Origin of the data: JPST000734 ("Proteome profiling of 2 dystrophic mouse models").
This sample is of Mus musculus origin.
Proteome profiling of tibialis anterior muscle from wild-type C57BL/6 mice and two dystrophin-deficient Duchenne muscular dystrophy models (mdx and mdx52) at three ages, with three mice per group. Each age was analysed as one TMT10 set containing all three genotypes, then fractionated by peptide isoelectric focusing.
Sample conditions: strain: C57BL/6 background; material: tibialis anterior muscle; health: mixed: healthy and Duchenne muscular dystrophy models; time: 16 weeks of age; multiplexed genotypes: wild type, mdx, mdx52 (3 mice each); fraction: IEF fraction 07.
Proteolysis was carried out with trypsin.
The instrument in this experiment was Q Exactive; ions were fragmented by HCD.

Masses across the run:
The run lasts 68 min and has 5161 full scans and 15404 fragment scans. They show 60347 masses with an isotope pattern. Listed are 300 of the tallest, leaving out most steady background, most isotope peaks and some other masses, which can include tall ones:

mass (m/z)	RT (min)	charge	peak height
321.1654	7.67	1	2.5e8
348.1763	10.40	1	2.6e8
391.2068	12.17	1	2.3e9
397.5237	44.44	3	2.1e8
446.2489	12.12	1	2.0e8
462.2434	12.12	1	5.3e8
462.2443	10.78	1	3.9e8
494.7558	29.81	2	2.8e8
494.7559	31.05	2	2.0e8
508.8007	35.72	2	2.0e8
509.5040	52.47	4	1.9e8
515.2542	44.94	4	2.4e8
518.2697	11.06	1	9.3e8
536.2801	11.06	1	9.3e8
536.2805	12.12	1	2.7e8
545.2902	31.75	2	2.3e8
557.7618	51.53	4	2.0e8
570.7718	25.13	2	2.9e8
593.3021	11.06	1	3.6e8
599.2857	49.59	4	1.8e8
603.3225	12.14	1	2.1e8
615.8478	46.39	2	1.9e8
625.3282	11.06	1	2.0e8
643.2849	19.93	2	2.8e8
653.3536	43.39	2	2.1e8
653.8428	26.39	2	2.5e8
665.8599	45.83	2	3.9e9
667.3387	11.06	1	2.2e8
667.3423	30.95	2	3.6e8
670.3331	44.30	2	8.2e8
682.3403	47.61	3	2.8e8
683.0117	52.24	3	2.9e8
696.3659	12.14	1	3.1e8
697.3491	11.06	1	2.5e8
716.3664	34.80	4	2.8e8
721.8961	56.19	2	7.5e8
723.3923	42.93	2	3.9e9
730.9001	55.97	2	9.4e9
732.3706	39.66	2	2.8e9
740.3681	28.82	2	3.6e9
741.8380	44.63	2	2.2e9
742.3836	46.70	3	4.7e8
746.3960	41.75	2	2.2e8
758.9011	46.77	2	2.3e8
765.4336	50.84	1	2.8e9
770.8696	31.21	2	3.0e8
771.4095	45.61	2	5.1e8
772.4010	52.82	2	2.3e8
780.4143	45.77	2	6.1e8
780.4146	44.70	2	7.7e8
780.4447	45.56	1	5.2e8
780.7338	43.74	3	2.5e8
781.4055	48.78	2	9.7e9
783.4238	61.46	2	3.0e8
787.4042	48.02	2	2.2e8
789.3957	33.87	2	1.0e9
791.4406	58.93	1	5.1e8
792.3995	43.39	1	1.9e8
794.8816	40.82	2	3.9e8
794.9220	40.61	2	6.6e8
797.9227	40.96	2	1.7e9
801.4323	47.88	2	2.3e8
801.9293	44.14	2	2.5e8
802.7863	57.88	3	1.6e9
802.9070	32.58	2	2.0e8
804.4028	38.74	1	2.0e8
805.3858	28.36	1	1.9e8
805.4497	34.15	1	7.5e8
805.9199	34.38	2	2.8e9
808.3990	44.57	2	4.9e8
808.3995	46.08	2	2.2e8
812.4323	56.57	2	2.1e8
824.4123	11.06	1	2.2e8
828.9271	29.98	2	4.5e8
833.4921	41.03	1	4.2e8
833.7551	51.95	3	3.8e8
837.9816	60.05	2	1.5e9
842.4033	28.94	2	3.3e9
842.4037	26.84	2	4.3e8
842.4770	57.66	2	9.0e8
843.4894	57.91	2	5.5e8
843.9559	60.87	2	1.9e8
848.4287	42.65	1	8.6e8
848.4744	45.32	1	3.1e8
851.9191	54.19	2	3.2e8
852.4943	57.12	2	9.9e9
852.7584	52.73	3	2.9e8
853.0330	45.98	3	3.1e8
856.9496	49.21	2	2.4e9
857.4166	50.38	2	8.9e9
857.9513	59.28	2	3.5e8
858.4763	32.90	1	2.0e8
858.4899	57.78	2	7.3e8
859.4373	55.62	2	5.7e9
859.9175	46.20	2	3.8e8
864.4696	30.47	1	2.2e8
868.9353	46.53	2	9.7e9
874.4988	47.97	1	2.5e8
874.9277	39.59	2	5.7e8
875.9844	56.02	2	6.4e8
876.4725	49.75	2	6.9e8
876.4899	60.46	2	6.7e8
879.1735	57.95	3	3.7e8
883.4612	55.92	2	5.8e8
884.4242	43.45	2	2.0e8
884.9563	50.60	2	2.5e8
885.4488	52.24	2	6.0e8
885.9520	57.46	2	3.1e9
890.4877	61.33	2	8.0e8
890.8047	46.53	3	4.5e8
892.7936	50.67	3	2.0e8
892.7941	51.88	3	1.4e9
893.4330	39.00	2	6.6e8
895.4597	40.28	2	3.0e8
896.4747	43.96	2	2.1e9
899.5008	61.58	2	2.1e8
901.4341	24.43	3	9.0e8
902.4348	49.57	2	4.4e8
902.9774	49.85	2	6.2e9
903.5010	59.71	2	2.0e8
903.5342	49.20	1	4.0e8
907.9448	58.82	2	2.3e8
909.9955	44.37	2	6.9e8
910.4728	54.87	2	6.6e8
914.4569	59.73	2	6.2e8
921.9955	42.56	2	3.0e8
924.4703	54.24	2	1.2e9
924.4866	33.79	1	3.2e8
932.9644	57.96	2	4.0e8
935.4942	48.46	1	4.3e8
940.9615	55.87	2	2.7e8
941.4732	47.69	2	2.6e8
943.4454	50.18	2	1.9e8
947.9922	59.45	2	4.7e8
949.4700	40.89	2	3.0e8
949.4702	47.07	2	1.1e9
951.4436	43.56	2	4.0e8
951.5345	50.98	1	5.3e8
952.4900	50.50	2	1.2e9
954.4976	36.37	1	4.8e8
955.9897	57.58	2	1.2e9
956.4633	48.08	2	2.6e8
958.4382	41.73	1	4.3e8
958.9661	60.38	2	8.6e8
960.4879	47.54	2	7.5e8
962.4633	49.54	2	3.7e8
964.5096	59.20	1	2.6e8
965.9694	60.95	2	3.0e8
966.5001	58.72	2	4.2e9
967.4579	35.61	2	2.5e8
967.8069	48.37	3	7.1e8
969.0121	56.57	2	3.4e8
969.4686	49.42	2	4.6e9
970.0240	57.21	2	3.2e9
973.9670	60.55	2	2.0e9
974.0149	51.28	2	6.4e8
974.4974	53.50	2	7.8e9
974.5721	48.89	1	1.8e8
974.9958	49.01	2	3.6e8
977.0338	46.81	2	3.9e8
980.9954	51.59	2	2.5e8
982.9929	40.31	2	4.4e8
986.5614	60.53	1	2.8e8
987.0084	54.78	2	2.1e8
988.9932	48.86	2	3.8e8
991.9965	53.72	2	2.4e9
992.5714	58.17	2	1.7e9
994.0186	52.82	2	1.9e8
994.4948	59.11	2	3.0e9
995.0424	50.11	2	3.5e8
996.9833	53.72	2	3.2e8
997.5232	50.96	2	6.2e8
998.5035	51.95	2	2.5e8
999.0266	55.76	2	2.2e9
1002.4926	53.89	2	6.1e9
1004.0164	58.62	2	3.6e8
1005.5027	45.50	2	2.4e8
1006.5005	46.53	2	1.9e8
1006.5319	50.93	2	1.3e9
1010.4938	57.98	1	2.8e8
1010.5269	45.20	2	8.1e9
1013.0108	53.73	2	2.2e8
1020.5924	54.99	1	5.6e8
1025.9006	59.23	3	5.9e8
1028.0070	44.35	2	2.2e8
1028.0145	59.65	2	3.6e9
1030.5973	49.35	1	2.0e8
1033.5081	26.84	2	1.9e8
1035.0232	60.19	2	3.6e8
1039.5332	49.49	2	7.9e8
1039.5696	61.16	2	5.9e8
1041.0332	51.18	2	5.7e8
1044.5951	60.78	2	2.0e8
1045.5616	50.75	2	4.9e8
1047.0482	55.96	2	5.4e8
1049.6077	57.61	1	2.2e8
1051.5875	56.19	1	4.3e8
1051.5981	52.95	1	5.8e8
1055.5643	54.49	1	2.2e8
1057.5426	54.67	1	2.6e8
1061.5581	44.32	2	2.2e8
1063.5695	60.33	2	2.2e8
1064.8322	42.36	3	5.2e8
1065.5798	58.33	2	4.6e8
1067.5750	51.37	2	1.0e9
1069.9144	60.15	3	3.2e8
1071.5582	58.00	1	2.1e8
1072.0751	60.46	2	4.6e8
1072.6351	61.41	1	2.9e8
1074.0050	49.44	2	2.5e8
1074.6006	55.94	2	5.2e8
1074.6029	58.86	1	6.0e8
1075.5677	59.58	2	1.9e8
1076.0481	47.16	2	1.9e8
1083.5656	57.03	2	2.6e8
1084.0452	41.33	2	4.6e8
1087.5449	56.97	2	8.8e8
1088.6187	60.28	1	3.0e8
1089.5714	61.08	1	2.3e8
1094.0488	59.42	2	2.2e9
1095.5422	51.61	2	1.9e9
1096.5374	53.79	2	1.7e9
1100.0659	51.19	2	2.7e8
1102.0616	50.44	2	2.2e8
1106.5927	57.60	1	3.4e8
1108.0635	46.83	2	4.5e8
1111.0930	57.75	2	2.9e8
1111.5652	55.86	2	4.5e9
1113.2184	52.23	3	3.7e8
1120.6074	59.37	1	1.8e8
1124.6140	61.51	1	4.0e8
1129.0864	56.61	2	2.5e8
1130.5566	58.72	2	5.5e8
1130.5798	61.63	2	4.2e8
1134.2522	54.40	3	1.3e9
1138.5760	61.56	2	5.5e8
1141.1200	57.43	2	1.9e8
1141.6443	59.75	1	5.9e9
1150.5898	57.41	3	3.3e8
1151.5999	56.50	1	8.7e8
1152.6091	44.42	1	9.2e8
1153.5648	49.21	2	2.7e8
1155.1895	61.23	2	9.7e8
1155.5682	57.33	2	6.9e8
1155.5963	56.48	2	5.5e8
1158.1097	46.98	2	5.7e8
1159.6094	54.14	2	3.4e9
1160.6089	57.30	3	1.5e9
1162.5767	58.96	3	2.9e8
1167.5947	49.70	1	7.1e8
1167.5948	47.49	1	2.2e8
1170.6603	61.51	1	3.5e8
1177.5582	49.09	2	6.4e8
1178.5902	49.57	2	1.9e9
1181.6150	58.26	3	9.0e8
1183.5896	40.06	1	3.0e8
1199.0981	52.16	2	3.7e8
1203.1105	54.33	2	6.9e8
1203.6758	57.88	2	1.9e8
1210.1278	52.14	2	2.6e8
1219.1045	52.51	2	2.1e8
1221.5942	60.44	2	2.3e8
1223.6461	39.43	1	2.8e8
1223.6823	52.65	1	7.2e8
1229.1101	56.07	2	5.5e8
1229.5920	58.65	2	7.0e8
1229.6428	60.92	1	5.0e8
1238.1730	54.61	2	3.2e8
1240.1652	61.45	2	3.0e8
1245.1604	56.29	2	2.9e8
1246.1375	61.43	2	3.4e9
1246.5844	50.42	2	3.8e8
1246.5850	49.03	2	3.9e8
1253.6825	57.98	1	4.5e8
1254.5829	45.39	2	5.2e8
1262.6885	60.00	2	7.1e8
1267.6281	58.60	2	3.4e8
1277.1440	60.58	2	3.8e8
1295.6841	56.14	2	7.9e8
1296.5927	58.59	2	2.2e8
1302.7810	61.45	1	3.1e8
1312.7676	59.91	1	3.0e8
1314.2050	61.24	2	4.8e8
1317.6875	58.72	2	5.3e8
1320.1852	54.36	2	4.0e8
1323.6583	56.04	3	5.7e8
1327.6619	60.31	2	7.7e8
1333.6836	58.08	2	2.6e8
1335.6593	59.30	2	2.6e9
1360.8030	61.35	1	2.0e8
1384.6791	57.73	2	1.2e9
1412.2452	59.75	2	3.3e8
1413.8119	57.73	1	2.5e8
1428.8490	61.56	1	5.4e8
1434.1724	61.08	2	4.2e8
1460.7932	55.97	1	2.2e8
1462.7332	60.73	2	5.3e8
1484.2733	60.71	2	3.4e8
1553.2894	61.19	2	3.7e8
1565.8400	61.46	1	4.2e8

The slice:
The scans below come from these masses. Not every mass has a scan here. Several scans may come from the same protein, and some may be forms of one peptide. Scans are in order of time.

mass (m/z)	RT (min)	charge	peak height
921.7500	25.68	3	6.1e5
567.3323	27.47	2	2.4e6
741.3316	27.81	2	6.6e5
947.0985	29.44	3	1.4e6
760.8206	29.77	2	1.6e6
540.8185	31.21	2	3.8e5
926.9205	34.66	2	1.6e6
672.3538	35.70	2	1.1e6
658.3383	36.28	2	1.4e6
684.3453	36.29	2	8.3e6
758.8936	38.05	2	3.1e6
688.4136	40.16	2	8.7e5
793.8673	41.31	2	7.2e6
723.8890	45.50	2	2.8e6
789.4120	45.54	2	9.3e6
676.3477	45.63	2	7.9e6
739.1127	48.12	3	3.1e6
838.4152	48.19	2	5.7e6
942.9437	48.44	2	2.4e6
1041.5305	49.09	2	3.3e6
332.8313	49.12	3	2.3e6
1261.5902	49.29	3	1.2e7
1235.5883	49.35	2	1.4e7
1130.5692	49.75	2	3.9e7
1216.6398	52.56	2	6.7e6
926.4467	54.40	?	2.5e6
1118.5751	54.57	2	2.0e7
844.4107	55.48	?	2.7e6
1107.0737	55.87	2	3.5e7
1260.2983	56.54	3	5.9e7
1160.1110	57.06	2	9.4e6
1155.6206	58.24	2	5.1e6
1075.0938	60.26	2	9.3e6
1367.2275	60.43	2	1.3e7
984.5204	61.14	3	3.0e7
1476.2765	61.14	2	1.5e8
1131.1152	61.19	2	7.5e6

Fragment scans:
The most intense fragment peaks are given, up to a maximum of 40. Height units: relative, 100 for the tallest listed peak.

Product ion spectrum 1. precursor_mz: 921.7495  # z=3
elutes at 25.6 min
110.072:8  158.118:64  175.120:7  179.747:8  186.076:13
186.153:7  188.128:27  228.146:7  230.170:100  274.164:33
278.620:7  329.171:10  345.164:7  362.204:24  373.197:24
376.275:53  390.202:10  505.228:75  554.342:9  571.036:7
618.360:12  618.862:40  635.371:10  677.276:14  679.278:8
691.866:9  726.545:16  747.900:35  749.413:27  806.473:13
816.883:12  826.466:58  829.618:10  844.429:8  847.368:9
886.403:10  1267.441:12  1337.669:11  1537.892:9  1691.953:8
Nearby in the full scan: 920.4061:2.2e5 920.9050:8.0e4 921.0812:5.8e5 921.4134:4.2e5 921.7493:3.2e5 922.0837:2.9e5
ID: [+229.1629]-C[+57.0215]DGDEDC[+57.0215]ADGSDEK[+229.1629]NC[+57.0215]VK[+229.1629] with an M+2 precursor 0.90
Protein: Very low-density lipoprotein receptor (Vldlr, P98156)
Explained peaks: 230.170 (whole tag); 362.204 (a1); 376.275 (y1); 390.202 (b1); 505.228 (b2); 618.360 (y6++); 618.862 (y6++ isotope); 635.371 (y3); 677.276 (b4); 747.900 (y9++); 749.413 (y4); 1267.441 (b9)

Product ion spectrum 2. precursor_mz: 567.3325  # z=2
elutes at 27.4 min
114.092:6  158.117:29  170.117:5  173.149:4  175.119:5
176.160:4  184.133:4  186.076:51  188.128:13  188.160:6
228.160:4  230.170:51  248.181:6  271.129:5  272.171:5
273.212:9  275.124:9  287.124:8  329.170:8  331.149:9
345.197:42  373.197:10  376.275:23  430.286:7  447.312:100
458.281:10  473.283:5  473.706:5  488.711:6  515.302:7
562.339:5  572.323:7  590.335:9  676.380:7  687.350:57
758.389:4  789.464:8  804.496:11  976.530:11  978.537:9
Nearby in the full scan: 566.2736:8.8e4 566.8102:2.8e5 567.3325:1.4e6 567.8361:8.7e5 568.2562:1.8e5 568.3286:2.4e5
ID: no confident match

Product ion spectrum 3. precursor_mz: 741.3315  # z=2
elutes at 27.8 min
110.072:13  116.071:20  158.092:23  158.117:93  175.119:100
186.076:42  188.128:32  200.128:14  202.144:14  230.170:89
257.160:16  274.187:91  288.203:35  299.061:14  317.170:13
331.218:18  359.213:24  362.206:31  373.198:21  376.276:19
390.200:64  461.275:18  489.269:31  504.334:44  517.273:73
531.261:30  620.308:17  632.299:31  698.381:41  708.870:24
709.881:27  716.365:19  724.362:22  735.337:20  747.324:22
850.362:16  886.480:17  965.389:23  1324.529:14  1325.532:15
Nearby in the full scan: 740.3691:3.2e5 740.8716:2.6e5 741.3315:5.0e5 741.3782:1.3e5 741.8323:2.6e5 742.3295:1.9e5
ID: [+229.1629]-C[+57.0215]VMDDDNEVR 0.99
Protein: Coatomer subunit gamma-1 (Copg1, Q9QZE5)
Explained peaks: 158.092 (y1-NH3); 175.119 (y1); 230.170 (whole tag); 257.160 (y2-NH3); 274.187 (y2); 362.206 (a1); 390.200 (b1); 461.275 (a2); 489.269 (b2); 517.273 (y4); 620.308 (b3); 632.299 (y5); 735.337 (b4); 747.324 (y6); 850.362 (b5); 965.389 (b6)

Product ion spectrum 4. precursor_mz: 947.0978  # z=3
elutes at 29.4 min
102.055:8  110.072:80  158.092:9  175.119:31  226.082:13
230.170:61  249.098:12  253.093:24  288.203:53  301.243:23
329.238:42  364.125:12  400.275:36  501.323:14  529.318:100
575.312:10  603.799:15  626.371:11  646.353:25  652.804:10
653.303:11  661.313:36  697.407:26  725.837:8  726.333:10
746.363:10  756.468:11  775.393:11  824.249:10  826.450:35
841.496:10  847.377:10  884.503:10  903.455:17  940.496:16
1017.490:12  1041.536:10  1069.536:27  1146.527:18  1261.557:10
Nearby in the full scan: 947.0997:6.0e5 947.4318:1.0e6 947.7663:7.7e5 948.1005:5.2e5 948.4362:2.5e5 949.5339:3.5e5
ID: [+229.1629]-VAEPAENEHDEQDENGAEASAELR 0.99
Protein: Moesin (Msn, P26041)
Explained peaks: 102.055 (Imm-E); 110.072 (Imm-H); 158.092 (y1-NH3); 175.119 (y1); 230.170 (whole tag); 253.093 (HD internal); 288.203 (y2); 301.243 (a1); 329.238 (b1); 400.275 (b2); 501.323 (a3); 529.318 (b3); 575.312 (y5); 603.799 (b9++); 626.371 (b4); 646.353 (y6); 652.804 (b10-NH3++); 653.303 (b10-NH3++ isotope); 661.313 (b10++); 697.407 (b5); 725.837 (b11++); 726.333 (b11++ isotope); 775.393 (y7); 826.450 (b6); 847.377 (b13++); 903.455 (y9); 940.496 (b7); 1017.490 (y10); 1041.536 (a8); 1069.536 (b8); 1146.527 (y11); 1261.557 (y12)

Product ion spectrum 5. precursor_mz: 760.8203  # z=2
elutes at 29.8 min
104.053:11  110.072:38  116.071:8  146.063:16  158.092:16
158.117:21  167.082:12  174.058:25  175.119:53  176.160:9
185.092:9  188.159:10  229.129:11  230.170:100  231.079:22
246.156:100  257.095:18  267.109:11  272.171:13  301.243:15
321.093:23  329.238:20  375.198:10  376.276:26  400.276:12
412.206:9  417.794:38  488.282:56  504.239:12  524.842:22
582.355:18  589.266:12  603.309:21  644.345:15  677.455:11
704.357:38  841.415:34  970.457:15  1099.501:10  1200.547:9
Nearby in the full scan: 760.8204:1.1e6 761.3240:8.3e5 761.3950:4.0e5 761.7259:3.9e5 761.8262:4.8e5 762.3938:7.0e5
ID: [+42.0106]-MM[+15.9949]TEEHTDLEAR 0.85 or [+42.0106]-M[+15.9949]MTEEHTDLEAR 0.15
Protein: Caveolin-3 (Cav3, P51637)
Explained peaks for the first candidate: 104.053 (Imm-M); 110.072 (Imm-H); 146.063 (a1); 158.092 (y1-NH3); 174.058 (b1); 175.119 (y1); 229.129 (y2-NH3); 246.156 (y2); 257.095 (b2-CH4SO); 267.109 (EH internal); 321.093 (b2); 375.198 (y3); 412.206 (y7-H2O++); 488.282 (y4); 603.309 (y5); 704.357 (y6); 841.415 (y7); 970.457 (y8); 1099.501 (y9); 1200.547 (y10)

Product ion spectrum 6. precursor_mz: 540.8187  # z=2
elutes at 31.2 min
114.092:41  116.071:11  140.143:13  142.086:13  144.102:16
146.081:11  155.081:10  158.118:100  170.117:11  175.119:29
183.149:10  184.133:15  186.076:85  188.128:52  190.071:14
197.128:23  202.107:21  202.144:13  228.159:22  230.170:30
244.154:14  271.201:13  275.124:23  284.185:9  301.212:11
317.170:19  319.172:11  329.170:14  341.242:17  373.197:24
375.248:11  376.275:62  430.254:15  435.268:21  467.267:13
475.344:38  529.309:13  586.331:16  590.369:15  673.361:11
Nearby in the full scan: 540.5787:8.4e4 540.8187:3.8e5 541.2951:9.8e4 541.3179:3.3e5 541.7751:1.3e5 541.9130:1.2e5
ID: no peptide assigned

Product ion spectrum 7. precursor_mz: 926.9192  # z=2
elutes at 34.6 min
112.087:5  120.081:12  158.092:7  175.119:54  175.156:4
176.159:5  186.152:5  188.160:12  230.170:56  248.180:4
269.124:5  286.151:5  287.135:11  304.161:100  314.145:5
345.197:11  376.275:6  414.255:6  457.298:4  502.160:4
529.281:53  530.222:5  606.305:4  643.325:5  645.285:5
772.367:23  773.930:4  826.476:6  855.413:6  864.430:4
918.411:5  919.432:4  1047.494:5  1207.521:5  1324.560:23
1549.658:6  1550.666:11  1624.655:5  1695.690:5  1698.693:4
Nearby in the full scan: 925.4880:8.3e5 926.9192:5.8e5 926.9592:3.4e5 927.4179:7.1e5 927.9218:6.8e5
ID: [+229.1629]-PSDGGEFQC[+57.0215]VAGDER 0.99
Protein: Obscurin-like protein 1 (Obsl1, D3YYU8)
Explained peaks: 112.087 (Imm-R-NH3); 120.081 (Imm-F); 158.092 (y1-NH3); 175.119 (y1); 230.170 (whole tag); 286.151 (y2-H2O); 287.135 (y2-NH3); 304.161 (y2); 414.255 (b2); 529.281 (b3); 530.222 (y5-NH3); 643.325 (b5); 772.367 (b6); 918.411 (p-NH3++); 919.432 (b7); 1047.494 (b8); 1207.521 (b9); 1324.560 (y12)

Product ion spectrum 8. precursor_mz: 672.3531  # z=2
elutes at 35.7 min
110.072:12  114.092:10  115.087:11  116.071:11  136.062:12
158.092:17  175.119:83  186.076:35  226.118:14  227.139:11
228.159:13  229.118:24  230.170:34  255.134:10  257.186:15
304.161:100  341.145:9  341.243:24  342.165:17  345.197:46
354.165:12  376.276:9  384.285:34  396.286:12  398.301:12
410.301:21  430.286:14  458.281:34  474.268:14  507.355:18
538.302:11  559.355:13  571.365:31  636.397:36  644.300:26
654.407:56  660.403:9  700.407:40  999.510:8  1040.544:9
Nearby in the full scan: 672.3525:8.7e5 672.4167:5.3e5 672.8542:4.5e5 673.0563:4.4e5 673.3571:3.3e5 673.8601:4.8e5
ID: [+229.1629]-DILEPQDER 0.99
Protein: Lipopolysaccharide-responsive and beige-like anchor protein (Lrba, E9Q3Y4)
Explained peaks: 158.092 (y1-NH3); 175.119 (y1); 226.118 (PQ internal); 230.170 (whole tag); 304.161 (y2); 341.145 (PQD internal); 345.197 (b1); 430.286 (a2); 458.281 (b2); 571.365 (b3); 644.300 (y5); 700.407 (b4); 999.510 (y8); 1040.544 (b7)

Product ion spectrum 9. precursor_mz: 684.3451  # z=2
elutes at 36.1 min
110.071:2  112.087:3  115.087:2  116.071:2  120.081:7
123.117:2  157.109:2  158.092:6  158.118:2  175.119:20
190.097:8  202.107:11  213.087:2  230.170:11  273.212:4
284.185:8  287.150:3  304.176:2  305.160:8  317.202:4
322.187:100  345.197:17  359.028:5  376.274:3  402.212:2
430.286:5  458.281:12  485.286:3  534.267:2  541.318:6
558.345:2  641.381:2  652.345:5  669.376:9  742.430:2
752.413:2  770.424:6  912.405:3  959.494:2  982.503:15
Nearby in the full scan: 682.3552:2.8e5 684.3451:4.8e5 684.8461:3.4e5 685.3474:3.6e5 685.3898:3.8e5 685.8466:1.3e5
ID: [+229.1629]-DLM[+15.9949]QTPN[+0.9840]FR 0.99
Protein: Glycerol-3-phosphate dehydrogenase [NAD(+)], cytoplasmic (Gpd1, P13707)
Explained peaks: 112.087 (Imm-R-NH3); 120.081 (Imm-F); 157.109 (y1-H2O); 158.092 (y1-NH3); 175.119 (y1); 213.087 (PN[+0.9840] internal); 230.170 (whole tag); 304.176 (y2-H2O); 305.160 (y2-NH3); 317.202 (a1); 322.187 (y2); 345.197 (b1); 430.286 (a2); 458.281 (b2); 534.267 (y4); 541.318 (b3-CH4SO); 652.345 (p-CH4SO++); 669.376 (b4-CH4SO); 770.424 (b5-CH4SO); 959.494 (y8-CH4SO); 982.503 (b7-CH4SO)

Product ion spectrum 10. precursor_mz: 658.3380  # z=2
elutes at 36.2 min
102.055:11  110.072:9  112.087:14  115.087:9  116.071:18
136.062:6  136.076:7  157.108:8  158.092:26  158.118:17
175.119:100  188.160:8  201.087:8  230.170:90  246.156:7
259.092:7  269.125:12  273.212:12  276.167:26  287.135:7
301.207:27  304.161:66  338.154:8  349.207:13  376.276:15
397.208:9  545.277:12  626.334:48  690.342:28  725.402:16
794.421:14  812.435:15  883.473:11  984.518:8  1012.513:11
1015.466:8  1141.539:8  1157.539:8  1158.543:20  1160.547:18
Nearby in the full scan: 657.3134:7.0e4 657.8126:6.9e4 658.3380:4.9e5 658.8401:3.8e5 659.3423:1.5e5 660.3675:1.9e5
ID: [+229.1629]-ALD[-18.0106]DVSAEER 0.45 or [+229.1629]-ALDD[-18.0106]VSAEER 0.45
Protein: Obscurin (Obscn, A2AAJ9)
Explained peaks for the first candidate: 102.055 (Imm-E); 112.087 (Imm-R-NH3); 157.108 (y1-H2O); 158.092 (y1-NH3); 175.119 (y1); 201.087 (AE internal); 230.170 (whole tag); 259.092 (EE internal); 273.212 (a1); 287.135 (y2-NH3); 301.207 (b1); 304.161 (y2); 626.334 (b4); 690.342 (y6); 725.402 (b5); 794.421 (b6-H2O); 812.435 (b6); 883.473 (b7); 984.518 (a8); 1012.513 (b8); 1015.466 (y9)

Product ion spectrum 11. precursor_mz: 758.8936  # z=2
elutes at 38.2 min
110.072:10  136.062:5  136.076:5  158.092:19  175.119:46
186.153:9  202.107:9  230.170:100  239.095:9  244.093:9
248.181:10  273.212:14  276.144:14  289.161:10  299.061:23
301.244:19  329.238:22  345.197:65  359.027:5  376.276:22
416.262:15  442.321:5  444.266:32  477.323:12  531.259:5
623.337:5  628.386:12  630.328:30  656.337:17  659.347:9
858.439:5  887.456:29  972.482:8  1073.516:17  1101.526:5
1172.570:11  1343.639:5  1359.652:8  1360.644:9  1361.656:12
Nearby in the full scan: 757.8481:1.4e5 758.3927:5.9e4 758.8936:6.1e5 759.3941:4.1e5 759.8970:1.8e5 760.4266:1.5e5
ID: [+229.1629]-VN[+0.9840]ADEVGGEALGR 0.99
Protein: a variant or close relative of Hemoglobin subunit beta-1 (Hbb-b1, P02088)
Explained peaks: 158.092 (y1-NH3); 175.119 (y1); 230.170 (whole tag); 244.093 (GGE internal); 301.244 (a1); 329.238 (b1); 416.262 (y4); 444.266 (b2); 630.328 (b4); 659.347 (y7); 858.439 (b6); 887.456 (y9); 972.482 (b8); 1073.516 (y11); 1101.526 (b9); 1172.570 (b10)

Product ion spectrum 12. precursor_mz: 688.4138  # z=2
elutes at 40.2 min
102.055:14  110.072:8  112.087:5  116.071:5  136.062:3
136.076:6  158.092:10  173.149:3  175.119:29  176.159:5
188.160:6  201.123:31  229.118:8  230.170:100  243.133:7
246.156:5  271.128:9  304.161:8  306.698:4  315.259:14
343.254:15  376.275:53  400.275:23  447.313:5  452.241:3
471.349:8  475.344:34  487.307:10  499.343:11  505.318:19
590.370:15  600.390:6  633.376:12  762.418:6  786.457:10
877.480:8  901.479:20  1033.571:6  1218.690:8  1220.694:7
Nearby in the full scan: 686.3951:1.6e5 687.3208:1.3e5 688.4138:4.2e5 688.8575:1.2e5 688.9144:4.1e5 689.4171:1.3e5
ID: [+229.1629]-LGVTADDVK[+229.1629] 0.99
Protein: Malate dehydrogenase, cytoplasmic (Mdh1, P14152)
Explained peaks: 230.170 (whole tag); 315.259 (a1); 343.254 (b1); 376.275 (y1); 400.275 (b2); 471.349 (a3); 475.344 (y2); 499.343 (b3); 590.370 (y3); 600.390 (b4); 786.457 (b6); 877.480 (y6); 901.479 (b7); 1033.571 (y8)

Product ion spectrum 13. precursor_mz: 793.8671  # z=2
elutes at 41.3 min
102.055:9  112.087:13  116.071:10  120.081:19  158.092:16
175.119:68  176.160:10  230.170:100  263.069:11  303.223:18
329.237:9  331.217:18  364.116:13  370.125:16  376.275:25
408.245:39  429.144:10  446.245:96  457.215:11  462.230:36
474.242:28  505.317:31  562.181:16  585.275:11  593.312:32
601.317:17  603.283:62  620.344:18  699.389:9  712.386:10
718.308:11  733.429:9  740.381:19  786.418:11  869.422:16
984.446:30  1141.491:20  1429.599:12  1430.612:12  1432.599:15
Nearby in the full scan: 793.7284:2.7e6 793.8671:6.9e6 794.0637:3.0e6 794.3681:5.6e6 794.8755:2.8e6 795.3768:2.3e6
ID: [+229.1629]-TDFFEDENGQR 0.99
Protein: Fatty acid CoA ligase Acsl3 (Acsl3, Q9CZW4)
Explained peaks: 102.055 (Imm-E); 112.087 (Imm-R-NH3); 120.081 (Imm-F); 158.092 (y1-NH3); 175.119 (y1); 230.170 (whole tag); 303.223 (a1); 331.217 (b1); 446.245 (b2); 457.215 (y4-NH3); 474.242 (y4); 585.275 (y5-H2O); 593.312 (b3); 603.283 (y5); 712.386 (a4); 718.308 (y6); 740.381 (b4); 869.422 (b5); 984.446 (b6); 1141.491 (y9)

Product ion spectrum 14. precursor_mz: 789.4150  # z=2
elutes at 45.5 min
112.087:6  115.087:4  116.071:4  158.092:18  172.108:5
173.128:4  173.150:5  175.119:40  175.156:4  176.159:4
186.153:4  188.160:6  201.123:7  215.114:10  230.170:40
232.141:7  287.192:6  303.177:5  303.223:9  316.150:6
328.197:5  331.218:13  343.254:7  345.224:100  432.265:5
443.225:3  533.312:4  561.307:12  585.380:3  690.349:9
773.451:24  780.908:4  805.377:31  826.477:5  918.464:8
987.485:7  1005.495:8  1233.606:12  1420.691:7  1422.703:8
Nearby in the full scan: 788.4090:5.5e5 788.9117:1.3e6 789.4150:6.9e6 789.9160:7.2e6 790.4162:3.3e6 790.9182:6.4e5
ID: [+229.1629]-TTEEDLSIDIGR 0.99
Protein: Very low-density lipoprotein receptor (Vldlr, P98156)
Explained peaks: 112.087 (Imm-R-NH3); 158.092 (y1-NH3); 173.128 (LS-CO internal); 175.119 (y1); 201.123 (LS internal); 215.114 (y2-NH3); 230.170 (whole tag); 232.141 (y2); 303.223 (a1); 316.150 (DLS internal); 328.197 (y3-NH3); 331.218 (b1); 345.224 (y3); 432.265 (b2); 443.225 (y4-NH3); 533.312 (a3); 561.307 (b3); 690.349 (b4); 773.451 (y7); 780.908 (p-NH3++); 805.377 (b5); 918.464 (b6); 987.485 (b7-H2O); 1005.495 (b7); 1233.606 (b9)

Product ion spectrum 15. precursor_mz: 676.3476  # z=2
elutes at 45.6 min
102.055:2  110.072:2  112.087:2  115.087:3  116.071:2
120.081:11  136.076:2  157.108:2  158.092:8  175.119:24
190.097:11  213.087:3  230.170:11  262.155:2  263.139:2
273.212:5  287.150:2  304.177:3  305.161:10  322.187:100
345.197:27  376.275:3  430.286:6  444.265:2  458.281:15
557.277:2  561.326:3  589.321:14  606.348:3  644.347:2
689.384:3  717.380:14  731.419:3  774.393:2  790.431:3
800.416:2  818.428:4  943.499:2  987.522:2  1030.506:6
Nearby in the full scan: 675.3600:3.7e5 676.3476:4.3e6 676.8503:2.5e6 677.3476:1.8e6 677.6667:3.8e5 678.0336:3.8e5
Against scan 9, the neutral mass is about 15.99 Da lighter. Shared peaks include scan 9's b1, b2, y1 and y2.
ID: [+229.1629]-DLMQTPN[+0.9840]FR 0.99
Protein: Glycerol-3-phosphate dehydrogenase [NAD(+)], cytoplasmic (Gpd1, P13707)
Explained peaks: 112.087 (Imm-R-NH3); 120.081 (Imm-F); 157.108 (y1-H2O); 158.092 (y1-NH3); 175.119 (y1); 213.087 (PN[+0.9840] internal); 230.170 (whole tag); 304.177 (y2-H2O); 305.161 (y2-NH3); 322.187 (y2); 345.197 (b1); 430.286 (a2); 458.281 (b2); 561.326 (a3); 589.321 (b3); 689.384 (a4); 717.380 (b4); 790.431 (a5); 800.416 (b5-H2O); 818.428 (b5); 1030.506 (b7)

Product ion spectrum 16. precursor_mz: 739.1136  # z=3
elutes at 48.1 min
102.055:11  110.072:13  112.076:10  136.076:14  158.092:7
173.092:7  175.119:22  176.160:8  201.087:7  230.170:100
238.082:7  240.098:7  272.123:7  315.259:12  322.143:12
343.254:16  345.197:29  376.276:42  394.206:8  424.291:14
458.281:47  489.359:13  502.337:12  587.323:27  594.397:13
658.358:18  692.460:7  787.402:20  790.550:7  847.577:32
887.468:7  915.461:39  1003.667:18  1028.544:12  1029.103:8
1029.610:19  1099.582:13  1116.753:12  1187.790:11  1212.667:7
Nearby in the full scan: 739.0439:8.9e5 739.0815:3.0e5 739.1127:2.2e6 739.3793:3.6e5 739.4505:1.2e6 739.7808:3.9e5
ID: [+229.1629]-LE[+14.0157]EAE[+14.0157]QAALRGGK[+229.1629]K[+229.1629] 0.30 or [+229.1629]-LEE[+14.0157]AE[+14.0157]QAALRGGK[+229.1629]K[+229.1629] 0.30 or [+229.1629]-LE[+14.0157]E[+14.0157]AEQAALRGGK[+229.1629]K[+229.1629] 0.30
Protein: Myosin-7B (Myh7b, A2AQP0)
Explained peaks for the first candidate: 102.055 (Imm-E); 230.170 (whole tag); 315.259 (a1); 343.254 (b1); 376.276 (y1); 424.291 (y4++); 502.337 (y5++); 594.397 (y7++); 790.550 (y3); 847.577 (y4); 1003.667 (y5); 1028.544 (b7); 1099.582 (b8); 1116.753 (y6); 1187.790 (y7); 1212.667 (b9)

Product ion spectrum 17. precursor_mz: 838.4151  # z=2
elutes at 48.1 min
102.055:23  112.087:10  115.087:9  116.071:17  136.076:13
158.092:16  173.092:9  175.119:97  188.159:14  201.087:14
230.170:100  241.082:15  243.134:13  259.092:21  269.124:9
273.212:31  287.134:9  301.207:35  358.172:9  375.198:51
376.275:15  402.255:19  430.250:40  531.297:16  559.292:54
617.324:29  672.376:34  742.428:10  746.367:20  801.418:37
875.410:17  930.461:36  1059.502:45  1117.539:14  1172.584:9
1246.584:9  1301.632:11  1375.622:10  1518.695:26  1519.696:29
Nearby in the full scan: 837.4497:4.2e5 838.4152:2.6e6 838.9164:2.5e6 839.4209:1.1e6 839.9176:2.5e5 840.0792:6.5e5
ID: [+229.1629]-AEELEEELEAER 0.99
Protein: Myosin-7B (Myh7b, A2AQP0)
Explained peaks: 102.055 (Imm-E); 112.087 (Imm-R-NH3); 158.092 (y1-NH3); 173.092 (EA-CO internal); 175.119 (y1); 201.087 (EA internal); 230.170 (whole tag); 241.082 (EE-H2O internal); 243.134 (EL internal); 259.092 (EE internal); 273.212 (a1); 287.134 (y2-NH3); 301.207 (b1); 358.172 (y3-NH3); 375.198 (y3); 402.255 (a2); 430.250 (b2); 531.297 (a3); 559.292 (b3); 617.324 (y5); 672.376 (b4); 746.367 (y6); 801.418 (b5); 875.410 (y7); 930.461 (b6); 1059.502 (b7); 1117.539 (y9); 1172.584 (b8); 1246.584 (y10); 1301.632 (b9); 1375.622 (y11)

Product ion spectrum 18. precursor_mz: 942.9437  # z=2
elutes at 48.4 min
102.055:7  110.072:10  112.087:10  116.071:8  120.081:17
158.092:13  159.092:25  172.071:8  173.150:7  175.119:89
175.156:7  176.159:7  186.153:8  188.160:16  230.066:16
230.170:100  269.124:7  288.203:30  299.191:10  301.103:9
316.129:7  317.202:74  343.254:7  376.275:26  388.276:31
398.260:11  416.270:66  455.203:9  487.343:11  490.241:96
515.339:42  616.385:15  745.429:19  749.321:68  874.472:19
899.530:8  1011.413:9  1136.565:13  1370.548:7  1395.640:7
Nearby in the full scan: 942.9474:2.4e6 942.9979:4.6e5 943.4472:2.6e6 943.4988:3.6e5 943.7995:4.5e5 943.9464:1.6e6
ID: [+229.1629]-SVVTEEFN[+0.9840]GSDWER 0.99
Protein: Centromere protein V (Cenpv, Q9CXS4)
Explained peaks: 102.055 (Imm-E); 112.087 (Imm-R-NH3); 120.081 (Imm-F); 158.092 (y1-NH3); 159.092 (Imm-W); 175.119 (y1); 230.170 (whole tag); 316.129 (WE internal); 317.202 (b1); 388.276 (a2); 398.260 (b2-H2O); 416.270 (b2); 487.343 (a3); 490.241 (y3); 515.339 (b3); 616.385 (b4); 745.429 (b5); 749.321 (y6); 874.472 (b6); 1011.413 (y8); 1136.565 (b8); 1370.548 (y11); 1395.640 (b11)

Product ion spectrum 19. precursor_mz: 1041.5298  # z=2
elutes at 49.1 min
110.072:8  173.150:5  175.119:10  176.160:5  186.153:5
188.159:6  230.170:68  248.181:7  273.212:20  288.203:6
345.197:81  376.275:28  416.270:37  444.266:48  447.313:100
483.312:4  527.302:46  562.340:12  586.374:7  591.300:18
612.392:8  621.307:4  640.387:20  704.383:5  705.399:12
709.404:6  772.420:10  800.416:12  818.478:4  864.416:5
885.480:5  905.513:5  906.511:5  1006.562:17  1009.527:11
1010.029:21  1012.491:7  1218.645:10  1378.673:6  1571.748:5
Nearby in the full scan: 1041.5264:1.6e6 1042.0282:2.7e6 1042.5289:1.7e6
ID: [+229.1629]-DVM[+15.9949]IC[+57.0215]PDTSLE[+14.0157]DAK[+229.1629] 0.90
Protein: Parkinson disease protein 7 homolog (Park7, Q99LX0)
Explained peaks: 230.170 (whole tag); 345.197 (b1); 376.275 (y1); 416.270 (a2); 444.266 (b2); 447.313 (y2); 527.302 (b3-CH4SO); 562.340 (y3); 591.300 (b3); 640.387 (b4-CH4SO); 704.383 (b4); 705.399 (y4); 800.416 (b5-CH4SO); 818.478 (y5); 864.416 (b5); 905.513 (y6); 906.511 (y6 isotope); 1006.562 (y7); 1009.527 (p-CH4SO++); 1010.029 (p-CH4SO++ isotope); 1012.491 (b7-CH4SO); 1218.645 (y9); 1378.673 (y10); 1571.748 (b12-CH4SO)

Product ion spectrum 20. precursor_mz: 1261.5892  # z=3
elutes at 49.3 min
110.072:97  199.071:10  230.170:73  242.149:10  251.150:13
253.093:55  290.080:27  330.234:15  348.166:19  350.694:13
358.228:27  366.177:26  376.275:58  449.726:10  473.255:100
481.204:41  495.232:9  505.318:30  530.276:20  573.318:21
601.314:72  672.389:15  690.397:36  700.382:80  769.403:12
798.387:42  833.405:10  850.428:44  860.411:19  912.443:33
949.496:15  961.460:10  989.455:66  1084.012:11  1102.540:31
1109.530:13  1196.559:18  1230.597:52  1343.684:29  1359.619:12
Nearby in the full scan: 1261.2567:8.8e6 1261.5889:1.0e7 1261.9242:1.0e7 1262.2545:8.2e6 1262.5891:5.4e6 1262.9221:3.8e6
ID: [+229.1629]-QDGAVC[+57.0215]ELQIHDLDVEDAGQYSC[+57.0215]VC[+57.0215]GQEK[+229.1629] with an M+1 precursor 0.98
Protein: Obscurin (Obscn, A2AAJ9)
Explained peaks: 110.072 (Imm-H); 230.170 (whole tag); 242.149 (LQ internal); 251.150 (IH internal); 253.093 (HD internal); 290.080 (C[+57.0215]E internal); 330.234 (a1); 358.228 (b1); 366.177 (IHD internal); 376.275 (y1); 473.255 (b2); 481.204 (HDLD internal); 505.318 (y2); 530.276 (b3); 573.318 (a4); 601.314 (b4); 672.389 (y4-H2O); 690.397 (y4); 700.382 (b5); 798.387 (b12++); 833.405 (y5-NH3); 850.428 (y5); 860.411 (b6); 912.443 (b14++); 949.496 (y6); 961.460 (a7); 989.455 (b7); 1084.012 (b17++); 1102.540 (b8); 1109.530 (y7); 1196.559 (y8); 1230.597 (b9); 1343.684 (b10); 1359.619 (y9)

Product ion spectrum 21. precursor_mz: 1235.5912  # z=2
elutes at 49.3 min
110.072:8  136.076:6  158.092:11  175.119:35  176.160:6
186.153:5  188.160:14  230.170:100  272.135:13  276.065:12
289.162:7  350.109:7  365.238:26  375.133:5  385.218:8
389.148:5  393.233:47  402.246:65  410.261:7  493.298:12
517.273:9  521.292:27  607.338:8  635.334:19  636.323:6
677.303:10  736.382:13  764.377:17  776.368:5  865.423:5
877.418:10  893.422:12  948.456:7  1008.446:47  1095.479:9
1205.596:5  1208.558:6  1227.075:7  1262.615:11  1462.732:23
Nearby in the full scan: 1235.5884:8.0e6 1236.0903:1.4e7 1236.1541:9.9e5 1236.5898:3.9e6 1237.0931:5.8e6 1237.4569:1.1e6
ID: [+229.1629]-YQNEEDSLGGSLATVC[+57.0215]DINR 0.99
Protein: 2-methoxy-6-polyprenyl-1,4-benzoquinol methylase, mitochondrial (Coq5, Q9CXI0)
Explained peaks: 136.076 (Imm-Y); 158.092 (y1-NH3); 175.119 (y1); 230.170 (whole tag); 272.135 (y2-NH3); 276.065 (C[+57.0215]D internal); 289.162 (y2); 365.238 (a1); 375.133 (VC[+57.0215]D internal); 385.218 (y3-NH3); 389.148 (C[+57.0215]DI internal); 393.233 (b1); 402.246 (y3); 493.298 (a2); 517.273 (y4); 521.292 (b2); 607.338 (a3); 635.334 (b3); 677.303 (y5); 736.382 (a4); 764.377 (b4); 776.368 (y6); 865.423 (a5); 877.418 (y7); 893.422 (b5); 948.456 (y8); 1008.446 (b6); 1095.479 (b7); 1205.596 (y11); 1208.558 (b8); 1227.075 (p-NH3++); 1262.615 (y12); 1462.732 (y14)

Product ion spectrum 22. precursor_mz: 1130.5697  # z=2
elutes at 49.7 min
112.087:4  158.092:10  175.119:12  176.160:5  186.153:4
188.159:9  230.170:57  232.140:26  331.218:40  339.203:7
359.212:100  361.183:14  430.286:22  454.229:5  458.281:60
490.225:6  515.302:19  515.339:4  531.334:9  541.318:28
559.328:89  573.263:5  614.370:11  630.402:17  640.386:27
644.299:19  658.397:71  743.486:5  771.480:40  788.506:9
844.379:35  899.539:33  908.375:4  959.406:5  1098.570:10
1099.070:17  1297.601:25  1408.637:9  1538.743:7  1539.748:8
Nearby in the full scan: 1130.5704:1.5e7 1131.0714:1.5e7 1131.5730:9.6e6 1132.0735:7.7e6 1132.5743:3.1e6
ID: [+229.1629]-EVTVIQPLQDAEAM[+15.9949]EEGR 0.99
Protein: Obscurin (Obscn, A2AAJ9)
Explained peaks: 112.087 (Imm-R-NH3); 158.092 (y1-NH3); 175.119 (y1); 230.170 (whole tag); 232.140 (y2); 331.218 (a1); 339.203 (IQP internal); 359.212 (b1); 361.183 (y3); 430.286 (a2); 454.229 (PLQD internal); 458.281 (b2); 490.225 (y4); 531.334 (a3); 541.318 (b3-H2O); 559.328 (b3); 573.263 (y5-CH4SO); 630.402 (a4); 640.386 (b4-H2O); 644.299 (y6-CH4SO); 658.397 (b4); 743.486 (a5); 771.480 (b5); 844.379 (y8-CH4SO); 899.539 (b6); 908.375 (y8); 959.406 (y9-CH4SO); 1098.570 (p-CH4SO++); 1099.070 (p-CH4SO++ isotope); 1297.601 (y12-CH4SO); 1538.743 (y14-CH4SO); 1539.748 (y14-CH4SO isotope)

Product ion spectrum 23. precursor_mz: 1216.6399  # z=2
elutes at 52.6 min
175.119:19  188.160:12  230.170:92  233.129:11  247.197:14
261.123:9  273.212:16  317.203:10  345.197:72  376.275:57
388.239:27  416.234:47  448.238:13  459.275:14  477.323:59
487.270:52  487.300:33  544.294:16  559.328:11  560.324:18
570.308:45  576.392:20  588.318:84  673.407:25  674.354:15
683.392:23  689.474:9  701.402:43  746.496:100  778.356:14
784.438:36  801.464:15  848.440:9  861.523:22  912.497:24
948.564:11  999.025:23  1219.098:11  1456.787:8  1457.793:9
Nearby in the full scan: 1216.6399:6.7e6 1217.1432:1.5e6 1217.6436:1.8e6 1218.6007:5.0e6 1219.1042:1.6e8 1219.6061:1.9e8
ID: [+229.1629]-DAATIM[+15.9949]QPYFTSN[+0.9840]GLVTK[+229.1629] 0.99
Protein: Cytoplasmic dynein 1 heavy chain 1 (Dync1h1, Q9JHU4)
Explained peaks: 230.170 (whole tag); 233.129 (PY-CO internal); 261.123 (PY internal); 317.203 (a1); 345.197 (b1); 376.275 (y1); 388.239 (a2); 416.234 (b2); 459.275 (a3); 477.323 (y2); 487.270 (b3); 560.324 (a4); 570.308 (b4-H2O); 576.392 (y3); 588.318 (b4); 673.407 (a5); 683.392 (b5-H2O); 689.474 (y4); 701.402 (b5); 746.496 (y5); 784.438 (b6-CH4SO); 848.440 (b6); 861.523 (y6); 912.497 (b7-CH4SO); 948.564 (y7); 1456.787 (y11); 1457.793 (y11 isotope)

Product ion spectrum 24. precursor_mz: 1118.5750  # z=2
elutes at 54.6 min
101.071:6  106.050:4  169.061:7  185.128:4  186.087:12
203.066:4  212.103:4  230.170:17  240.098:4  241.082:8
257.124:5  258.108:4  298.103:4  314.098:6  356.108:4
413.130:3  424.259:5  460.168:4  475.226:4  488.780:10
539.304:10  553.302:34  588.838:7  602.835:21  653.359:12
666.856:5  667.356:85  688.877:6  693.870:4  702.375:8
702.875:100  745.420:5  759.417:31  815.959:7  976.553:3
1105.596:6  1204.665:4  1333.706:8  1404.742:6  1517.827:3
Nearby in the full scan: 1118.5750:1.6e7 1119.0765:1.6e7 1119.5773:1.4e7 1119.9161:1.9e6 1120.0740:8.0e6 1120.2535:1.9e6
ID: [+229.1629]-MK[+229.1629]EEEVEALLAGQEDS 0.99
Protein: Myosin light chain 1/3, skeletal muscle isoform (Myl1, P05977)
Explained peaks: 101.071 (Imm-Q); 106.050 (y1); 203.066 (y2-H2O); 230.170 (whole tag); 257.124 (AGQ internal); 460.168 (y4-H2O); 693.870 (b8-H2O++); 702.875 (b8++); 759.417 (b9++); 815.959 (b10++); 976.553 (b4); 1105.596 (b5); 1204.665 (b6); 1333.706 (b7); 1404.742 (b8); 1517.827 (b9)

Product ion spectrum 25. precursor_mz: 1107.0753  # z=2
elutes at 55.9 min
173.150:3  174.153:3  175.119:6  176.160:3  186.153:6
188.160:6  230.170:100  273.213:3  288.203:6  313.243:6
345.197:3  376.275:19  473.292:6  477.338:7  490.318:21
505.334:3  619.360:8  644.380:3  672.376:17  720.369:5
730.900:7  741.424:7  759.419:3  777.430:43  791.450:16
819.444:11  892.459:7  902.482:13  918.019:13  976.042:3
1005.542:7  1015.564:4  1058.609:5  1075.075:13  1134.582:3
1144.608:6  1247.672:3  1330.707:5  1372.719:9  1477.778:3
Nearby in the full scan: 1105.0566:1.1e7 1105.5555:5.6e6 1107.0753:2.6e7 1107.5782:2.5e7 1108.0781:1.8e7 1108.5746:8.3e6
ID: [+229.1629]-VDK[+100.0160]FM[+15.9949]IELDGTENK[+229.1629] 0.85
Protein: Beta-enolase (Eno3, P21550)
Explained peaks: 230.170 (whole tag); 376.275 (y1); 473.292 (y2-NH3); 490.318 (y2); 619.360 (y3); 644.380 (a3); 672.376 (b3); 759.419 (y5-H2O); 777.430 (y5); 791.450 (a4); 819.444 (b4); 892.459 (y6); 902.482 (b5-CH4SO); 1005.542 (y7); 1015.564 (b6-CH4SO); 1075.075 (p-CH4SO++); 1134.582 (y8); 1144.608 (b7-CH4SO); 1247.672 (y9); 1330.707 (y10-CH4SO); 1372.719 (b9-CH4SO); 1477.778 (y11-CH4SO)

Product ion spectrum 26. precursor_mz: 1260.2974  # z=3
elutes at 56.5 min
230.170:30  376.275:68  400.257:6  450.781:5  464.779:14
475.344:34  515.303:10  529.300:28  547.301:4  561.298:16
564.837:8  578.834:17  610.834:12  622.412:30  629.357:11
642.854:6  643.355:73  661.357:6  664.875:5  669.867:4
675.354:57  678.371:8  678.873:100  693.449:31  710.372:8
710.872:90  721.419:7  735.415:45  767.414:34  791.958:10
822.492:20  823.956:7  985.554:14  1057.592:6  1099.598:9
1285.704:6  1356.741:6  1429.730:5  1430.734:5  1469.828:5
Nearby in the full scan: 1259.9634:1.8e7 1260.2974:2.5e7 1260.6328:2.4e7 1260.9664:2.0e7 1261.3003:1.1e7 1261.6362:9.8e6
ID: [+229.1629]-M[+15.9949]K[+229.1629]EEEVEALLAGQEDSN[+0.9840]GC[+57.0215]INYEAFVK[+229.1629] with an M+1 precursor 0.85
Protein: Myosin light chain 1/3, skeletal muscle isoform (Myl1, P05977)
Explained peaks: 230.170 (whole tag); 376.275 (y1); 475.344 (y2); 561.298 (b5++); 610.834 (b6++); 622.412 (y3); 675.354 (b7++); 693.449 (y4); 710.872 (b8++); 767.414 (b9++); 822.492 (y5); 823.956 (b10++); 985.554 (y6); 1057.592 (b5-CH4SO); 1099.598 (y7); 1285.704 (b7-CH4SO); 1356.741 (b8-CH4SO); 1429.730 (y10); 1430.734 (y10 isotope); 1469.828 (b9-CH4SO)

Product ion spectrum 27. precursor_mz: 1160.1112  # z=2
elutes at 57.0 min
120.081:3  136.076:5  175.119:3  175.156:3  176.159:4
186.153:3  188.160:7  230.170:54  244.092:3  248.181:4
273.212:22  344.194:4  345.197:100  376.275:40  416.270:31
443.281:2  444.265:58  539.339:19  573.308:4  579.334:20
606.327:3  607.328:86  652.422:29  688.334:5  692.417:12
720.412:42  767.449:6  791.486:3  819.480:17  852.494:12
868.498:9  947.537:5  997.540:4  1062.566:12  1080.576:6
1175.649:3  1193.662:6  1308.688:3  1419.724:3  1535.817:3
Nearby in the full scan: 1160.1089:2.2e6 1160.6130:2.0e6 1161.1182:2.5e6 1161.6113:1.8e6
ID: [+229.1629]-DVYIVQDLM[+15.9949]ETDLYK[+229.1629] 0.99
Protein: Mitogen-activated protein kinase 1 (Mapk1, P63085) (or a close relative)
Explained peaks: 136.076 (Imm-Y); 230.170 (whole tag); 244.092 (QD internal); 345.197 (b1); 376.275 (y1); 416.270 (a2); 444.265 (b2); 539.339 (y2); 579.334 (a3); 607.328 (b3); 652.422 (y3); 692.417 (a4); 720.412 (b4); 767.449 (y4); 791.486 (a5); 819.480 (b5); 868.498 (y5); 947.537 (b6); 997.540 (y6); 1062.566 (b7); 1080.576 (y7-CH4SO); 1175.649 (b8); 1193.662 (y8-CH4SO); 1308.688 (y9-CH4SO); 1535.817 (y11-CH4SO)

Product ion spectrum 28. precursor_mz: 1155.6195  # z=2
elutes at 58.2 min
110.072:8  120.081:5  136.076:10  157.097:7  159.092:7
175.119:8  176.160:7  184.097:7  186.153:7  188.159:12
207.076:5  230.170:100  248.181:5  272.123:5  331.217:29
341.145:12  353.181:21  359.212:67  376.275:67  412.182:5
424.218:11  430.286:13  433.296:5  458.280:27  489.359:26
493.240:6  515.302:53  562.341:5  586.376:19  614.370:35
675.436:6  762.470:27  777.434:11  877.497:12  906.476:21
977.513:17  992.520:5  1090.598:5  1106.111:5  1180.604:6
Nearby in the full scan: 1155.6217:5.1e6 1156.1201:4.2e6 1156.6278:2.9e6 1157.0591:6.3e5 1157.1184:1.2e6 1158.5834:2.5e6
ID: [+229.1629]-EVGVYEALK[+100.0160]DDSWLK[+229.1629] 0.90
Protein: Malate dehydrogenase, cytoplasmic (Mdh1, P14152)
Explained peaks: 136.076 (Imm-Y); 157.097 (VG internal); 159.092 (Imm-W); 230.170 (whole tag); 331.217 (a1); 359.212 (b1); 376.275 (y1); 430.286 (a2); 458.280 (b2); 489.359 (y2); 515.302 (b3); 586.376 (a4); 614.370 (b4); 675.436 (y3); 762.470 (y4); 777.434 (b5); 877.497 (y5); 906.476 (b6); 977.513 (b7); 992.520 (y6); 1090.598 (b8)

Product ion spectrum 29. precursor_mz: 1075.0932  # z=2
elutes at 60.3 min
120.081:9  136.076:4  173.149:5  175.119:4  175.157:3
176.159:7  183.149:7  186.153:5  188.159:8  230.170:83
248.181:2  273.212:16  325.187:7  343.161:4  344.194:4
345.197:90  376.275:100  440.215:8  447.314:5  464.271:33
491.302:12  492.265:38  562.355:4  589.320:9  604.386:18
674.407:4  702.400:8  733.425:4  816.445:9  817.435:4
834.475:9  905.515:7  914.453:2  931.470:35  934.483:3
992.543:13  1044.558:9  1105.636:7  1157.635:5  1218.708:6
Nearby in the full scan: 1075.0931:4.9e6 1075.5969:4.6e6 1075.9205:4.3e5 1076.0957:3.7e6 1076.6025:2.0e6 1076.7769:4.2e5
ID: [+229.1629]-DFPLNDLLSATELDK[+229.1629] 0.99
Protein: Cytoplasmic dynein 1 heavy chain 1 (Dync1h1, Q9JHU4)
Explained peaks: 120.081 (Imm-F); 230.170 (whole tag); 325.187 (PLN internal); 343.161 (LND internal); 345.197 (b1); 376.275 (y1); 440.215 (PLND internal); 464.271 (a2); 491.302 (y2); 492.265 (b2); 589.320 (b3); 604.386 (y3); 674.407 (a4); 702.400 (b4); 733.425 (y4); 816.445 (b5); 834.475 (y5); 905.515 (y6); 914.453 (b6-NH3); 931.470 (b6); 992.543 (y7); 1044.558 (b7); 1105.636 (y8); 1157.635 (b8); 1218.708 (y9)

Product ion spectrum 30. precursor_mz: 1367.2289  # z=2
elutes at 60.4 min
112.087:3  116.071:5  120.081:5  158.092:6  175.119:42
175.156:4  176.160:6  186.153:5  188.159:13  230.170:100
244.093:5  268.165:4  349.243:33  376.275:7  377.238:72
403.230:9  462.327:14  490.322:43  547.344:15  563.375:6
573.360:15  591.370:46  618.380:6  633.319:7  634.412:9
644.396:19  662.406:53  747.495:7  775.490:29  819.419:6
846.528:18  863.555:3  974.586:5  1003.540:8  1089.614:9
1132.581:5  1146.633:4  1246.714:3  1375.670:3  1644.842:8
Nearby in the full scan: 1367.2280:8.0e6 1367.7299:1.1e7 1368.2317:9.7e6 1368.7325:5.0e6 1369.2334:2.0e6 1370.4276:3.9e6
ID: [+229.1629]-FLTALAQDGVINEEALSVTELDR 0.99
Protein: Programmed cell death 6-interacting protein (Pdcd6ip, Q9WU78)
Explained peaks: 112.087 (Imm-R-NH3); 120.081 (Imm-F); 158.092 (y1-NH3); 175.119 (y1); 230.170 (whole tag); 244.093 (QD internal); 349.243 (a1); 377.238 (b1); 403.230 (y3); 462.327 (a2); 490.322 (b2); 563.375 (a3); 573.360 (b3-H2O); 591.370 (b3); 633.319 (y5); 634.412 (a4); 644.396 (b4-H2O); 662.406 (b4); 747.495 (a5); 775.490 (b5); 819.419 (y7); 846.528 (b6); 974.586 (b7); 1003.540 (y9); 1089.614 (b8); 1132.581 (y10); 1146.633 (b9); 1375.670 (y12); 1644.842 (y15)

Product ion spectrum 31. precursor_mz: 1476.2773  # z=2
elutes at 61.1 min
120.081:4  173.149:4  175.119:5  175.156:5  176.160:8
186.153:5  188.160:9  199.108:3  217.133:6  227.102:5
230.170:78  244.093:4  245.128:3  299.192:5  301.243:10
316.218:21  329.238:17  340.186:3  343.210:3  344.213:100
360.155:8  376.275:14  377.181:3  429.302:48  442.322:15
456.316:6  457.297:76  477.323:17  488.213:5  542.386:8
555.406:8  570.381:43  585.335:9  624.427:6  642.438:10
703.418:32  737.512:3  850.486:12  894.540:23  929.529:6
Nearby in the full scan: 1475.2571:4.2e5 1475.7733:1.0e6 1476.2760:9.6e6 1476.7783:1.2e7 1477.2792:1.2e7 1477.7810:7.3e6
ID: [+229.1629]-NIIPFDQMTIDDLNEIFPETK[+229.1629] 0.90
Protein: ATP synthase peripheral stalk subunit d, mitochondrial (Atp5pd, Q9DCX2)
Explained peaks: 120.081 (Imm-F); 199.108 (PE-CO internal); 217.133 (PF-CO internal); 227.102 (PE internal); 230.170 (whole tag); 244.093 (DQ internal); 245.128 (PF internal); 316.218 (a1); 344.213 (b1); 360.155 (PFD internal); 376.275 (y1); 429.302 (a2); 457.297 (b2); 477.323 (y2); 488.213 (PFDQ internal); 542.386 (a3); 570.381 (b3); 703.418 (y4); 850.486 (y5); 929.529 (b6)

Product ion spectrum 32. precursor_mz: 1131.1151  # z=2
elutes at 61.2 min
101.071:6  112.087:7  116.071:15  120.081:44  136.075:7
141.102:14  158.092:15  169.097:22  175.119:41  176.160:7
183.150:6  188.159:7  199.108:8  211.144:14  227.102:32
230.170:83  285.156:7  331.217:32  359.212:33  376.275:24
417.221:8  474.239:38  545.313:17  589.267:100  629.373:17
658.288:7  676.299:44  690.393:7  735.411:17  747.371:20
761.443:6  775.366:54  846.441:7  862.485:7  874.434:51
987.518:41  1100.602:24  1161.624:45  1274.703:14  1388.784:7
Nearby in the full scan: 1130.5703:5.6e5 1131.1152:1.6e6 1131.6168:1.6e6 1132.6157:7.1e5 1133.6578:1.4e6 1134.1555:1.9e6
ID: [+229.1629]-EDDSVVLIPLSEVFQVSR 0.99
Protein: Ecto-ADP-ribosyltransferase 3 (Art3, Q8R2G4)
Explained peaks: 101.071 (Imm-Q); 112.087 (Imm-R-NH3); 120.081 (Imm-F); 158.092 (y1-NH3); 175.119 (y1); 183.150 (IP-CO internal); 211.144 (IP internal); 230.170 (whole tag); 331.217 (a1); 359.212 (b1); 474.239 (b2); 589.267 (b3); 658.288 (b4-H2O); 676.299 (b4); 735.411 (y6); 747.371 (a5); 775.366 (b5); 846.441 (y7-H2O); 874.434 (b6); 987.518 (b7); 1100.602 (b8); 1161.624 (y10); 1274.703 (y11)

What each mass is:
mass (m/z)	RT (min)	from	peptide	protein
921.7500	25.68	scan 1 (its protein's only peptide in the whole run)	[+229.1629]-C[+57.0215]DGDEDC[+57.0215]ADGSDEK[+229.1629]NC[+57.0215]VK[+229.1629] with an M+2 precursor	Vldlr (rests on one peptide)
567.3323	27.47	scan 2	unknown	-
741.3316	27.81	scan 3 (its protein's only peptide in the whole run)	[+229.1629]-C[+57.0215]VMDDDNEVR	Copg1 (rests on one peptide)
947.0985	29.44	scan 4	[+229.1629]-VAEPAENEHDEQDENGAEASAELR	Msn
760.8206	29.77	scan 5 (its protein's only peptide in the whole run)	[+42.0106]-MM[+15.9949]TEEHTDLEAR (site uncertain)	Cav3 (rests on one peptide)
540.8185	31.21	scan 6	unknown	-
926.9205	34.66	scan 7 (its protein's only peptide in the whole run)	[+229.1629]-PSDGGEFQC[+57.0215]VAGDER	Obsl1 (rests on one peptide)
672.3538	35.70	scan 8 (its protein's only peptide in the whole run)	[+229.1629]-DILEPQDER	Lrba (rests on one peptide)
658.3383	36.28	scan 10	[+229.1629]-ALD[-18.0106]DVSAEER (site uncertain)	Obscn
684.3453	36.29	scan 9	[+229.1629]-DLM[+15.9949]QTPN[+0.9840]FR	Gpd1
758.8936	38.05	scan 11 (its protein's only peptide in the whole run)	[+229.1629]-VN[+0.9840]ADEVGGEALGR	a variant or close relative of Hbb-b1 (rests on one peptide)
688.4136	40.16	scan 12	[+229.1629]-LGVTADDVK[+229.1629]	Mdh1
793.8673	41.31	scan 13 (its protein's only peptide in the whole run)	[+229.1629]-TDFFEDENGQR	Acsl3 (rests on one peptide)
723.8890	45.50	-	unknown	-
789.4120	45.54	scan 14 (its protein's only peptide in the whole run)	[+229.1629]-TTEEDLSIDIGR	Vldlr (rests on one peptide)
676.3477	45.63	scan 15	[+229.1629]-DLMQTPN[+0.9840]FR	Gpd1
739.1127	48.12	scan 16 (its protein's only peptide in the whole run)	[+229.1629]-LE[+14.0157]EAE[+14.0157]QAALRGGK[+229.1629]K[+229.1629] (site uncertain)	Myh7b (rests on one peptide)
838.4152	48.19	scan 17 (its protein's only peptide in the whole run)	[+229.1629]-AEELEEELEAER	Myh7b (rests on one peptide)
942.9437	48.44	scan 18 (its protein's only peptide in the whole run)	[+229.1629]-SVVTEEFN[+0.9840]GSDWER	Cenpv (rests on one peptide)
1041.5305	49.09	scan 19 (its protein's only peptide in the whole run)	[+229.1629]-DVM[+15.9949]IC[+57.0215]PDTSLE[+14.0157]DAK[+229.1629]	Park7 (rests on one peptide)
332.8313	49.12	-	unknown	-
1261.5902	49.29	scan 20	[+229.1629]-QDGAVC[+57.0215]ELQIHDLDVEDAGQYSC[+57.0215]VC[+57.0215]GQEK[+229.1629] with an M+1 precursor	Obscn
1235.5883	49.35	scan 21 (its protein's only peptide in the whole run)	[+229.1629]-YQNEEDSLGGSLATVC[+57.0215]DINR	Coq5 (rests on one peptide)
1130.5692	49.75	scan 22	[+229.1629]-EVTVIQPLQDAEAM[+15.9949]EEGR	Obscn
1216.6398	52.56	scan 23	[+229.1629]-DAATIM[+15.9949]QPYFTSN[+0.9840]GLVTK[+229.1629]	Dync1h1
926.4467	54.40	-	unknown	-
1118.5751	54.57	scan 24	[+229.1629]-MK[+229.1629]EEEVEALLAGQEDS	Myl1
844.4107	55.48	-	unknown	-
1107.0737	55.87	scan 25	[+229.1629]-VDK[+100.0160]FM[+15.9949]IELDGTENK[+229.1629]	Eno3
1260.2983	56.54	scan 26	[+229.1629]-M[+15.9949]K[+229.1629]EEEVEALLAGQEDSN[+0.9840]GC[+57.0215]INYEAFVK[+229.1629] with an M+1 precursor	Myl1
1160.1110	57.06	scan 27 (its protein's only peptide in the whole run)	[+229.1629]-DVYIVQDLM[+15.9949]ETDLYK[+229.1629]	Mapk1 (or a close relative) (rests on one peptide)
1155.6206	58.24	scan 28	[+229.1629]-EVGVYEALK[+100.0160]DDSWLK[+229.1629]	Mdh1
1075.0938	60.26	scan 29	[+229.1629]-DFPLNDLLSATELDK[+229.1629]	Dync1h1
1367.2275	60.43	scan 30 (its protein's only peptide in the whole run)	[+229.1629]-FLTALAQDGVINEEALSVTELDR	Pdcd6ip (rests on one peptide)
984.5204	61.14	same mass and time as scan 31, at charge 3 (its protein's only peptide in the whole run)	[+229.1629]-NIIPFDQMTIDDLNEIFPETK[+229.1629]	Atp5pd (rests on one peptide)
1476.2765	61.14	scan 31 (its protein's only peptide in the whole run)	[+229.1629]-NIIPFDQMTIDDLNEIFPETK[+229.1629]	Atp5pd (rests on one peptide)
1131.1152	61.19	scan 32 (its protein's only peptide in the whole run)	[+229.1629]-EDDSVVLIPLSEVFQVSR	Art3 (rests on one peptide)

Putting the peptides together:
- Scans 1 and 14: 2 peptides of Very low-density lipoprotein receptor (Vldlr, P98156). These scans cover residues 52-69 and 840-851 of its 873 residues.
- Scans 10, 20 and 22: 3 peptides of Obscurin (Obscn, A2AAJ9). These scans cover residues 2989-3006, 3084-3093 and 4355-4383 of its 8886 residues.
- Scans 12 and 28: 2 peptides of Malate dehydrogenase, cytoplasmic (Mdh1, P14152). These scans cover residues 171-179 and 206-220 of its 334 residues.
- Scans 16 and 17: 2 peptides of Myosin-7B (Myh7b, A2AQP0). These scans cover residues 1122-1133 and 1804-1817 of its 1941 residues.
- Scans 23 and 29: 2 peptides of Cytoplasmic dynein 1 heavy chain 1 (Dync1h1, Q9JHU4). These scans cover residues 336-350 and 2416-2433 of its 4644 residues.
- Scans 24 and 26: 2 peptides of Myosin light chain 1/3, skeletal muscle isoform (Myl1, P05977). These scans cover residues 157-183 of its 188 residues.